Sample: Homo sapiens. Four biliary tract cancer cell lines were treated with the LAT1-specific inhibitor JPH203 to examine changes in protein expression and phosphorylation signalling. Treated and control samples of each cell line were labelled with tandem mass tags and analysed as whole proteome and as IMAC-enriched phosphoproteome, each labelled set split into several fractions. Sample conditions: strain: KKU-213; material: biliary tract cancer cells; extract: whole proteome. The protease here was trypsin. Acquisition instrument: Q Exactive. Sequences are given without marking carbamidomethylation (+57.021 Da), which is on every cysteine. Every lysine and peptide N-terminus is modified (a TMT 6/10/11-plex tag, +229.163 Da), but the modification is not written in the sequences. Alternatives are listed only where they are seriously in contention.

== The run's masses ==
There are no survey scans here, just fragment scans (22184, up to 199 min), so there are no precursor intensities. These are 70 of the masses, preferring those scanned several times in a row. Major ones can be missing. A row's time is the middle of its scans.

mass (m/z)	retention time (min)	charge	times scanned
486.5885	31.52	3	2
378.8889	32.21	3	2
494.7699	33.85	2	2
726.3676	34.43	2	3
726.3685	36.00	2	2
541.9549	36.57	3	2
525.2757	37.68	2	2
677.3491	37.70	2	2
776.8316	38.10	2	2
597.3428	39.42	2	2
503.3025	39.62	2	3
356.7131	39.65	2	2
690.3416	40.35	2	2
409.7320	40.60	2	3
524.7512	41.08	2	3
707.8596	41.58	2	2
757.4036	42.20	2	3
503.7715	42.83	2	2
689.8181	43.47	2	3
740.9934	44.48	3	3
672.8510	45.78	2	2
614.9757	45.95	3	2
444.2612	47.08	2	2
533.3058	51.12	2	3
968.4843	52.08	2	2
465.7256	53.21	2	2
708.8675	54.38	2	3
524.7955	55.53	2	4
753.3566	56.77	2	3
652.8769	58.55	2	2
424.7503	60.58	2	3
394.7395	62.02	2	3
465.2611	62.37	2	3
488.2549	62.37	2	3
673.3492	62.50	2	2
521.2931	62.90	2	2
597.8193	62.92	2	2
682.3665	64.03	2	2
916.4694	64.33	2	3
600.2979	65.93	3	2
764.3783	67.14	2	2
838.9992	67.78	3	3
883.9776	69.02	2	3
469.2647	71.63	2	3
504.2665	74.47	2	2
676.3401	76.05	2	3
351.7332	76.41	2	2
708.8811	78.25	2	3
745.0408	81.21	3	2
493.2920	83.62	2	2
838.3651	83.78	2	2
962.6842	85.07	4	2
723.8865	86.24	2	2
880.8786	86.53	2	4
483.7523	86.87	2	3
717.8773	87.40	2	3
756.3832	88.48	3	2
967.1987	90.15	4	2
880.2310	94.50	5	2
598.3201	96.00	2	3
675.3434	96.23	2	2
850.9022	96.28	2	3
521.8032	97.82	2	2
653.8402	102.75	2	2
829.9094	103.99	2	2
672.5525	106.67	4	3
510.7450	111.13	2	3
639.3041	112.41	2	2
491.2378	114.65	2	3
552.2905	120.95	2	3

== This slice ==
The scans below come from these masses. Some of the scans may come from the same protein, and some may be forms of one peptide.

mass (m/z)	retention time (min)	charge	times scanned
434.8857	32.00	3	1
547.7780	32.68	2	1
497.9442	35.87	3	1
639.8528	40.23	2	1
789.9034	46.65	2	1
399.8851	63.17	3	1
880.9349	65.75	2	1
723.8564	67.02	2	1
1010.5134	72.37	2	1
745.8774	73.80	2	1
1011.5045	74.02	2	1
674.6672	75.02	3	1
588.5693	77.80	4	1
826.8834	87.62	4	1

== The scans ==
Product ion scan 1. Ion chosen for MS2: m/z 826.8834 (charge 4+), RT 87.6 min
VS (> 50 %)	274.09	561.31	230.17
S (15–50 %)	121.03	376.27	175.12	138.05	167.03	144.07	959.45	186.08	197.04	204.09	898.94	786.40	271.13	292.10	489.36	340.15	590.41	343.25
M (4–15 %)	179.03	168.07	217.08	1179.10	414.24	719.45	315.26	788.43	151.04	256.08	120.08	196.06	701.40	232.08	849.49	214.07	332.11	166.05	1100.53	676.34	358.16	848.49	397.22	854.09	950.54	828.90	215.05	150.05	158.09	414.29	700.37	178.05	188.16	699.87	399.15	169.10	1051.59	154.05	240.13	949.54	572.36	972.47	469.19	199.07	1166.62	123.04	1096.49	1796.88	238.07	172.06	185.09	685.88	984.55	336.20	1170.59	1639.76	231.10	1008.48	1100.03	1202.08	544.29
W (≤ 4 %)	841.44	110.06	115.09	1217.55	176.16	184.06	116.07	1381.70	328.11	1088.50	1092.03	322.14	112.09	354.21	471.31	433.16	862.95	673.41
Ion assignments: 175.12 y1 | 414.24 y4 | 561.31 y5 | 676.34 y6 | 959.45 y9 | 1088.50 y10 | 1217.55 y11 | 828.90 y15(2+) | 343.25 b1 | 414.29 b2 | 471.31 b3 | 572.36 b4 | 701.40 b5 | 788.43 b6 | 984.55 b8 | 699.87 b11(2+) | 841.44 b14(2+) | 1796.88 b15 | 898.94 b15(2+) | 972.47 b16(2+) | 158.09 y1-NH3 | 397.22 y4-NH3 | 544.29 y5-NH3 | 1639.76 y15-NH3 | 1381.70 b11-NH3 | 315.26 a1 | 673.41 a5 | 138.05 ox HexNAc fragment | 144.07 ox HexNAc fragment | 168.07 ox HexNAc-2H2O | 186.08 ox HexNAc-H2O | 204.09 ox HexNAc | 274.09 ox NeuAc-H2O | 292.10 ox NeuAc | 786.40 Y0(3+) | 854.09 Y1(3+) | 1179.10 Y0(2+) | 169.10 int PA | 185.09 int SP | 199.07 int ES-H2O | 217.08 int ES | 231.10 int TE | 240.13 int PAA | 399.15 int PGED | 112.09 imm R-NH3 | 120.08 imm F | 230.17 cleaved tag | 700.37 b11(2+) isotope
Assignment: LAGTESPVREEPGEDFPAAR with O-linked sugar of composition HexNAc1Hex1NeuAc2 (+947.323 Da); the site is not settled
Chance of being right: 0.90
Source protein: Transferrin receptor protein 1 (TFRC, P02786)

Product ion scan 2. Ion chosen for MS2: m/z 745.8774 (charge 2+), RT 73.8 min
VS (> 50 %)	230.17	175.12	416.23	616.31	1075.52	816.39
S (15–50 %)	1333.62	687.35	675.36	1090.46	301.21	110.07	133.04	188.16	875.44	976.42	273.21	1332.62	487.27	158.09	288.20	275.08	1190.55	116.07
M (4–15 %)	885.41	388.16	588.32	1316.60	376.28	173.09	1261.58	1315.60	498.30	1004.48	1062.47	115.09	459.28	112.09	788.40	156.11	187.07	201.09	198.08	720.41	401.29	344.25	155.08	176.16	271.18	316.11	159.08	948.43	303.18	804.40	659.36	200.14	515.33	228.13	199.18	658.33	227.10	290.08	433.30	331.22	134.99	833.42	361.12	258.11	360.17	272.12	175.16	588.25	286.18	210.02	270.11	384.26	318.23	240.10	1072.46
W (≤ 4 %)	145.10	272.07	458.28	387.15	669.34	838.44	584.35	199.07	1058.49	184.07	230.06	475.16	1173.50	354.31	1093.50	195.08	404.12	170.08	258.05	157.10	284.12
Ion assignments: 175.12 y1 | 288.20 y2 | 401.29 y3 | 515.33 y4 | 675.36 y5 | 804.40 y6 | 875.44 y7 | 1004.48 y8 | 1075.52 y9 | 1190.55 y10 | 301.21 b1 | 416.23 b2 | 487.27 b3 | 616.31 b4 | 687.35 b5 | 816.39 b6 | 976.42 b7 | 1090.46 b8 | 158.09 y1-NH3 | 271.18 y2-NH3 | 384.26 y3-NH3 | 498.30 y4-NH3 | 658.33 y5-NH3 | 1058.49 y9-NH3 | 669.34 b5-H2O | 1072.46 b8-H2O | 273.21 a1 | 459.28 a3 | 588.32 a4 | 659.36 a5 | 788.40 a6 | 948.43 a7 | 1062.47 a8 | 159.08 int DA-CO | 173.09 int AE-CO | 187.07 int DA | 200.14 int NI-CO | 201.09 int AE | 228.13 int NI | 272.07 int EC-H2O | 272.12 int AEA | 275.08 int CN | 290.08 int EC | 316.11 int DAE | 361.12 int AEC | 387.15 int DAEA | 388.16 int CNI | 404.12 int ECN | 475.16 int AECN | 112.09 imm R-NH3 | 133.04 imm C(cam) | 230.17 cleaved tag
Assignment: ADAEAECNILR
Chance of being right: 0.99
Source protein: SAGA-associated factor 29 (SGF29, Q96ES7)

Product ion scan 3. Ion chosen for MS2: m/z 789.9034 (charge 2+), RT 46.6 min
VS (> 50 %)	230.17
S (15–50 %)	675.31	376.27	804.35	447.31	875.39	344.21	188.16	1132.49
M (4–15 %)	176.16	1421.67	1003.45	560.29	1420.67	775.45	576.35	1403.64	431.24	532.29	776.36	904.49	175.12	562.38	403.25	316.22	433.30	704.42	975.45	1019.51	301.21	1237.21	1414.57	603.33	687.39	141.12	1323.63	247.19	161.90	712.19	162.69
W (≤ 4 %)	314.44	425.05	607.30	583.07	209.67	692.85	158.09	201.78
Ion assignments: 376.27 y1 | 447.31 y2 | 576.35 y3 | 704.42 y4 | 775.45 y5 | 904.49 y6 | 1019.51 y7 | 344.21 b1 | 431.24 b2 | 560.29 b3 | 675.31 b4 | 804.35 b5 | 875.39 b6 | 1003.45 b7 | 1132.49 b8 | 687.39 y4-NH3 | 316.22 a1 | 403.25 a2 | 532.29 a3 | 776.36 a5 | 975.45 a7 | 230.17 cleaved tag
Assignment: NSEDEAQEAK
Chance of being right: 0.99
Source protein: NBAS subunit of NRZ tethering complex (NBAS, A2RRP1)

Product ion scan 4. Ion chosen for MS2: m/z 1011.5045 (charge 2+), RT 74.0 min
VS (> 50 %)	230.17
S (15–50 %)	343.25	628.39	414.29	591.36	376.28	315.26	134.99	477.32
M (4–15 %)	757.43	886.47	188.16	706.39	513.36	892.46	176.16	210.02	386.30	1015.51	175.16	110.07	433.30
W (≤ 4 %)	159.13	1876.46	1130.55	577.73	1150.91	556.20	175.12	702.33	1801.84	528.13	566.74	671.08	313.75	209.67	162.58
Ion assignments: 376.28 y1 | 477.32 y2 | 591.36 y3 | 706.39 y4 | 892.46 y6 | 343.25 b1 | 414.29 b2 | 513.36 b3 | 628.39 b4 | 757.43 b5 | 886.47 b6 | 1015.51 b7 | 315.26 a1 | 386.30 a2 | 230.17 cleaved tag
Assignment: LAVDEEEN(+0.98)ADN(+0.98)NTK
Chance of being right: 0.75
Competing matches: LAVDEEENADN(+0.98)NTK isolated at M+1 (0.20)
Deamidation and a 13C precursor both add about 1 Da.
Source protein: Transferrin receptor protein 1 (TFRC, P02786)

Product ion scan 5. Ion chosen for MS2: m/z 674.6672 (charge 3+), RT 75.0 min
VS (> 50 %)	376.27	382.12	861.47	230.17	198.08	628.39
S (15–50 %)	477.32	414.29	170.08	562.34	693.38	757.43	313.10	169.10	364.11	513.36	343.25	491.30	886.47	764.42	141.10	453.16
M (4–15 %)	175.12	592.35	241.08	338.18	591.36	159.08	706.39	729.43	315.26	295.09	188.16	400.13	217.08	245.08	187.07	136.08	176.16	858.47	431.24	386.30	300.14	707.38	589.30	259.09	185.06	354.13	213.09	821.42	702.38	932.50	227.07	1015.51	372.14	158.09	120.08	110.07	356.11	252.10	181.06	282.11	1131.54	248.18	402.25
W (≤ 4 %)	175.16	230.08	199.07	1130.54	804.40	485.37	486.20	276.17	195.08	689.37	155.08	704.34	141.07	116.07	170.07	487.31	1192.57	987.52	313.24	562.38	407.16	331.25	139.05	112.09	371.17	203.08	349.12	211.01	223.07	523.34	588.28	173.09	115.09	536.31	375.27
Ion assignments: 376.27 y1 | 477.32 y2 | 592.35 y3 | 706.39 y4 | 821.42 y5 | 343.25 b1 | 414.29 b2 | 513.36 b3 | 628.39 b4 | 757.43 b5 | 886.47 b6 | 1015.51 b7 | 1130.54 b8 | 689.37 y4-NH3 | 804.40 y5-NH3 | 315.26 a1 | 386.30 a2 | 485.37 a3 | 729.43 a5 | 858.47 a6 | 987.52 a7 | 230.17 cleaved tag | 1131.54 b8 isotope
Assignment: LAVDEEEN(+0.98)ADNN(+0.98)TK
Chance of being right: 0.90
Competing matches: LAVDEEEN(+0.98)ADN(+0.98)NTK (0.10)
Localization is not certain.
Source protein: Transferrin receptor protein 1 (TFRC, P02786)

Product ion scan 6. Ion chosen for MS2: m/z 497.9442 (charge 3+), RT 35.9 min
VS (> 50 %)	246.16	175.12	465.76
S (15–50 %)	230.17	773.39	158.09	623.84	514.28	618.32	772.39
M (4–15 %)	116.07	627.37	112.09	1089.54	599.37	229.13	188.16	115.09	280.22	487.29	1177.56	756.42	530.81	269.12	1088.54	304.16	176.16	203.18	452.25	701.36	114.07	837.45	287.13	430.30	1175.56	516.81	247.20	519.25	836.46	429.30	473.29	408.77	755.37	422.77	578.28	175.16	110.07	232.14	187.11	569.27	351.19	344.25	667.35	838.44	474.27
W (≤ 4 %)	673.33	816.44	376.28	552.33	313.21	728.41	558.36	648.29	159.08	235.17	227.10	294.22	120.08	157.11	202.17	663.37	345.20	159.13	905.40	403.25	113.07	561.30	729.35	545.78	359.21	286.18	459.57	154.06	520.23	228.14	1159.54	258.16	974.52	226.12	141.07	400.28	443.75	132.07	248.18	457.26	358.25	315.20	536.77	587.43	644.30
Ion assignments: 175.12 y1 | 246.16 y2 | 519.25 y5 | 648.29 y6 | 905.40 y8 | 587.43 b1 | 294.22 b1(2+) | 358.25 b2(2+) | 422.77 b3(2+) | 487.29 b4(2+) | 530.81 b5(2+) | 623.84 b7(2+) | 157.11 y1-H2O | 158.09 y1-NH3 | 228.14 y2-H2O | 229.13 y2-NH3 | 112.09 imm R-NH3 | 230.17 cleaved tag
Assignment: KQEESADAR
Chance of being right: 0.99
Source protein: Protein flightless-1 homolog (FLII, Q13045)

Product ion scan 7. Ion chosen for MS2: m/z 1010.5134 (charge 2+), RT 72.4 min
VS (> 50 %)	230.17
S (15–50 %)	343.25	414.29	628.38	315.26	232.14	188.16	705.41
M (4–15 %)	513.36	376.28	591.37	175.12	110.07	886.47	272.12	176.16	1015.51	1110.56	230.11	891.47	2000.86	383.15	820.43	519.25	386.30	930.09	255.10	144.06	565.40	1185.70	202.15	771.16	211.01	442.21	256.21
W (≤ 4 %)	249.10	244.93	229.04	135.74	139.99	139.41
Relative to scan 5, this peptide measures about 1.97 Da lighter. Shared peaks include scan 5's b1, b2, b3, b4, b6, b7 and y1.
Ion assignments: 376.28 y1 | 591.37 y3 | 705.41 y4 | 820.43 y5 | 891.47 y6 | 343.25 b1 | 414.29 b2 | 513.36 b3 | 628.38 b4 | 886.47 b6 | 1015.51 b7 | 315.26 a1 | 386.30 a2 | 230.17 cleaved tag
Assignment: LAVDEEENADNNTK
Chance of being right: 0.99
Source protein: Transferrin receptor protein 1 (TFRC, P02786)

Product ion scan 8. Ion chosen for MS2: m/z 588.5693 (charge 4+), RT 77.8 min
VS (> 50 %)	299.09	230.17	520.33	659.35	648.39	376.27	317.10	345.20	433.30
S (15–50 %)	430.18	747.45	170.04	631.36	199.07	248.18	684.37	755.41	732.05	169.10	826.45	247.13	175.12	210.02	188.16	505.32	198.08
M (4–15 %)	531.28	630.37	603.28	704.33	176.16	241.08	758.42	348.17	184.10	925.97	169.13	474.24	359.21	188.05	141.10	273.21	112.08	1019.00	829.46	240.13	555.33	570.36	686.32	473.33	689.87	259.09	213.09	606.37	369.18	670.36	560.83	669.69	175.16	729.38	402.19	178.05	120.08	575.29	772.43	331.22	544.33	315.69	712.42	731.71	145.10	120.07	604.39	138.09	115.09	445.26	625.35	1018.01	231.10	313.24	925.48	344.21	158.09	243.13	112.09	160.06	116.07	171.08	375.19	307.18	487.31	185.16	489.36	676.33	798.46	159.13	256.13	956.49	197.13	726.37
Ion assignments: none
Assignment: unknown

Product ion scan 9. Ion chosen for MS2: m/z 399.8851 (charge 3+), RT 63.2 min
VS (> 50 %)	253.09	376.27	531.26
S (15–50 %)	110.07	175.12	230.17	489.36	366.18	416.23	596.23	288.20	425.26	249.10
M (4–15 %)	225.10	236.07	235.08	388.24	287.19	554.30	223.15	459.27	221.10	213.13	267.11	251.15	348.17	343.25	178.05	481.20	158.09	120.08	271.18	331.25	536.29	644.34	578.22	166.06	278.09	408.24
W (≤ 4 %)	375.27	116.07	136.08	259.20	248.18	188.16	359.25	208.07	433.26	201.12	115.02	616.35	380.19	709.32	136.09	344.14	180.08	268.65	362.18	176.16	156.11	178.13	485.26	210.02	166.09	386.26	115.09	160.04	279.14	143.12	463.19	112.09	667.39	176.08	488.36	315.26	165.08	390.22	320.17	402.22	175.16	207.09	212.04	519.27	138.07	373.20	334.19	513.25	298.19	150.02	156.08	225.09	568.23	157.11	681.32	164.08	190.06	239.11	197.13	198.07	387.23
Ion assignments: 175.12 y1 | 288.20 y2 | 425.26 y3 | 213.13 y3(2+) | 554.30 y4 | 667.39 y5 | 287.19 b1 | 416.23 b2 | 531.26 b3 | 644.34 b4 | 157.11 y1-H2O | 158.09 y1-NH3 | 271.18 y2-NH3 | 408.24 y3-NH3 | 536.29 y4-H2O | 268.65 y4-H2O(2+) | 513.25 b3-H2O | 259.20 a1 | 388.24 a2 | 616.35 a4 | 362.18 int LEH-H2O | 380.19 int LEH | 110.07 imm H | 112.09 imm R-NH3 | 230.17 cleaved tag
Assignment: GEN(+0.98)LEHLR
Chance of being right: 0.99
Source protein: Vesicle-associated membrane protein 8 (VAMP8, Q9BV40)

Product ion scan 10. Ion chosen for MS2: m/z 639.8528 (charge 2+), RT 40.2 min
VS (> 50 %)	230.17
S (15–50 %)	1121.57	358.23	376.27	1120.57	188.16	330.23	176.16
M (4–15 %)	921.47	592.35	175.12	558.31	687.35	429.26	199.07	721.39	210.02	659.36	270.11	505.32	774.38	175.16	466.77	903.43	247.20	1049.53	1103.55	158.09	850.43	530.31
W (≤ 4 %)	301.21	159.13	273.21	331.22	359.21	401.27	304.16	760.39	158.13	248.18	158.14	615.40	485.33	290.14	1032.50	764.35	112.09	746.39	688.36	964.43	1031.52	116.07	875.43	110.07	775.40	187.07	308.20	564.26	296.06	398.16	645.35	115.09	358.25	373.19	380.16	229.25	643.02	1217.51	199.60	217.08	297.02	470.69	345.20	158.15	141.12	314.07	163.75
Ion assignments: 376.27 y1 | 505.32 y2 | 592.35 y3 | 721.39 y4 | 850.43 y5 | 921.47 y6 | 358.23 b1 | 429.26 b2 | 558.31 b3 | 687.35 b4 | 774.38 b5 | 903.43 b6 | 330.23 a1 | 401.27 a2 | 530.31 a3 | 659.36 a4 | 746.39 a5 | 875.43 a6 | 230.17 cleaved tag
Assignment: QAEESEK
Chance of being right: 0.99
Source protein: Glutamyl-tRNA(Gln) amidotransferase subunit A, mitochondrial (QRSL1, Q9H0R6)

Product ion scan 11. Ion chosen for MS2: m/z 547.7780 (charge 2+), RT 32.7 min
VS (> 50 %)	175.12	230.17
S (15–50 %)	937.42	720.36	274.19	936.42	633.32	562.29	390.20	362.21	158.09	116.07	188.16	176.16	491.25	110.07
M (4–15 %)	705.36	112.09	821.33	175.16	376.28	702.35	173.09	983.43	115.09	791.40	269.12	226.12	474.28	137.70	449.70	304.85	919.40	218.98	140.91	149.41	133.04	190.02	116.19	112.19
Ion assignments: 175.12 y1 | 705.36 y7 | 390.20 b1 | 491.25 b2 | 562.29 b3 | 633.32 b4 | 720.36 b5 | 791.40 b6 | 158.09 y1-NH3 | 702.35 b5-H2O | 362.21 a1 | 173.09 int TA | 112.09 imm R-NH3 | 133.04 imm C(cam) | 230.17 cleaved tag
Assignment: CTAASAER
Chance of being right: 0.99
Source protein: Mediator of RNA polymerase II transcription subunit 24 (MED24, O75448)

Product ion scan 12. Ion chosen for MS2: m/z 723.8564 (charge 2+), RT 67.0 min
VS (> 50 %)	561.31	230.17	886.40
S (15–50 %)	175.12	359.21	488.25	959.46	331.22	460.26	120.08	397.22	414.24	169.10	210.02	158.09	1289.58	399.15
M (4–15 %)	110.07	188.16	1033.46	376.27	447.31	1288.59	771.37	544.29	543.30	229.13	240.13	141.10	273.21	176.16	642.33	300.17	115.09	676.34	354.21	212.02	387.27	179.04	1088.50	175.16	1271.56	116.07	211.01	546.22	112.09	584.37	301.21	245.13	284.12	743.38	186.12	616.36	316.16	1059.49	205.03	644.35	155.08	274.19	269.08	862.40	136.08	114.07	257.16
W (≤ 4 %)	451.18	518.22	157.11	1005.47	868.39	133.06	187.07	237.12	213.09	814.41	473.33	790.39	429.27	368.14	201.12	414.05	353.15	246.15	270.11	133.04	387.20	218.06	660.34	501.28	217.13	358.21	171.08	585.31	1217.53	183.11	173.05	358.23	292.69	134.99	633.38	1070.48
Ion assignments: 175.12 y1 | 246.15 y2 | 414.24 y4 | 561.31 y5 | 676.34 y6 | 862.40 y8 | 959.46 y9 | 1088.50 y10 | 359.21 b1 | 488.25 b2 | 585.31 b3 | 642.33 b4 | 771.37 b5 | 886.40 b6 | 1033.46 b7 | 157.11 y1-H2O | 158.09 y1-NH3 | 229.13 y2-NH3 | 300.17 y3-NH3 | 397.22 y4-NH3 | 544.29 y5-NH3 | 1070.48 y10-H2O | 868.39 b6-H2O | 331.22 a1 | 460.26 a2 | 743.38 a5 | 1005.47 a7 | 141.10 int PA-CO | 155.08 int PG | 169.10 int PA | 187.07 int GE | 217.13 int FP-CO | 240.13 int PAA | 245.13 int FP | 284.12 int EPG | 316.16 int FPA | 387.20 int FPAA | 399.15 int PGED | 546.22 int PGEDF | 112.09 imm R-NH3 | 120.08 imm F | 230.17 cleaved tag
Assignment: EEPGEDFPAAR
Chance of being right: 0.99
Source protein: Transferrin receptor protein 1 (TFRC, P02786)

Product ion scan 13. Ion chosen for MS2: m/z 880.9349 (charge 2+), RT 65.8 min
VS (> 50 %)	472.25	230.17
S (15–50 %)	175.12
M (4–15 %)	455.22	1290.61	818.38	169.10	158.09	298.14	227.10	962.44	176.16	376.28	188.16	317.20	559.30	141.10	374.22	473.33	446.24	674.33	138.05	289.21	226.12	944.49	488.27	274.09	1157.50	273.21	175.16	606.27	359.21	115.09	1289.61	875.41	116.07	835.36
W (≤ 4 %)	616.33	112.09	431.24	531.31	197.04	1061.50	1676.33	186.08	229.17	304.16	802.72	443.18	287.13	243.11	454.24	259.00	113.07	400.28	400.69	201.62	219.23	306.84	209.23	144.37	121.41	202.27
Ion assignments: 175.12 y1 | 304.16 y2 | 472.25 y4 | 317.20 b1 | 374.22 b2 | 431.24 b3 | 488.27 b4 | 559.30 b5 | 616.33 b6 | 818.38 b8 | 875.41 b9 | 962.44 b10 | 1061.50 b11 | 1289.61 b13 | 158.09 y1-NH3 | 287.13 y2-NH3 | 454.24 y4-H2O | 455.22 y4-NH3 | 289.21 a1 | 531.31 a5 | 141.10 int PA-CO | 169.10 int PA | 243.11 int GGGA | 298.14 int PAE | 112.09 imm R-NH3 | 230.17 cleaved tag
Assignment: SGGGAGSN(+0.98)GSVLDPAER
Chance of being right: 0.95
Source protein: Isoform 2 of Plectin (PLEC, Q15149-2) (or a close relative)

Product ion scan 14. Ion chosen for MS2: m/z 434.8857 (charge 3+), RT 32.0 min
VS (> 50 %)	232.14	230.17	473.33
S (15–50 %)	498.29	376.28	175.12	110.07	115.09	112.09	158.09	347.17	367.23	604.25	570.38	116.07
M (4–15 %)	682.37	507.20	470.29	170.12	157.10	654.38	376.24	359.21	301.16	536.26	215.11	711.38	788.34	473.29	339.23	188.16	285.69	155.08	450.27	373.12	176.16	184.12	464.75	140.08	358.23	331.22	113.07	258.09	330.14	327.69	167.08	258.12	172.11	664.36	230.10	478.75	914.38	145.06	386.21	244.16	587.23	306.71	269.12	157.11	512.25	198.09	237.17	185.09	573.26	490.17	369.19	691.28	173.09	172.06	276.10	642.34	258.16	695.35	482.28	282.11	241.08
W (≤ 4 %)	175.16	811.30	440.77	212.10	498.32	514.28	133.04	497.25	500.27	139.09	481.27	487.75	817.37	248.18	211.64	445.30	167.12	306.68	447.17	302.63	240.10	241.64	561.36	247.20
Ion assignments: 175.12 y1 | 232.14 y2 | 347.17 y3 | 507.20 y4 | 604.25 y5 | 302.63 y5(2+) | 691.28 y6 | 788.34 y7 | 359.21 b1 | 258.16 b2(2+) | 478.75 b6(2+) | 536.26 b7(2+) | 157.11 y1-H2O | 158.09 y1-NH3 | 215.11 y2-NH3 | 330.14 y3-NH3 | 490.17 y4-NH3 | 587.23 y5-NH3 | 498.29 b2-NH3 | 682.37 b4-NH3 | 331.22 a1 | 373.12 int PCN(+0.98) | 112.09 imm R-NH3 | 133.04 imm C(cam) | 230.17 cleaved tag
Assignment: ERPSPCN(+0.98)GR
Chance of being right: 0.99
Source protein: DDB1- and CUL4-associated factor 1 (DCAF1, Q9Y4B6)

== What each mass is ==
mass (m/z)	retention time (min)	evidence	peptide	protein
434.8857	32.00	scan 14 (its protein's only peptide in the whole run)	ERPSPCN(+0.98)GR	DCAF1 (rests on one peptide)
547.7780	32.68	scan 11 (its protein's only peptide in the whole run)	CTAASAER	MED24 (rests on one peptide)
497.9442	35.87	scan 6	KQEESADAR	FLII
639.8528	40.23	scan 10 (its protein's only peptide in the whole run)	QAEESEK	QRSL1 (rests on one peptide)
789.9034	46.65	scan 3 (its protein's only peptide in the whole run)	NSEDEAQEAK	NBAS (rests on one peptide)
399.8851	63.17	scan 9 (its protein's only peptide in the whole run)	GEN(+0.98)LEHLR	VAMP8 (rests on one peptide)
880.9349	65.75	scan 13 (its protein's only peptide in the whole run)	SGGGAGSN(+0.98)GSVLDPAER	PLEC (or a close relative) (rests on one peptide)
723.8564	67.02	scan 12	EEPGEDFPAAR	TFRC
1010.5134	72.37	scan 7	LAVDEEENADNNTK	TFRC
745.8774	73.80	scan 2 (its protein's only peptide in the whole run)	ADAEAECNILR	SGF29 (rests on one peptide)
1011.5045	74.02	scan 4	LAVDEEEN(+0.98)ADN(+0.98)NTK (uncertain)	TFRC
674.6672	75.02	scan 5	LAVDEEEN(+0.98)ADNN(+0.98)TK (site uncertain)	TFRC
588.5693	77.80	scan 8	unlabelled	-
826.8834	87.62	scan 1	LAGTESPVREEPGEDFPAAR and O-linked sugar of composition HexNAc1Hex1NeuAc2 (+947.323 Da), position not fixed by the fragments	TFRC

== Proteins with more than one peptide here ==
- Scans 1, 4, 5, 7 and 12: 3 peptides of Transferrin receptor protein 1 (TFRC, P02786). These scans cover residues 40-53 and 101-120 of its 760 residues.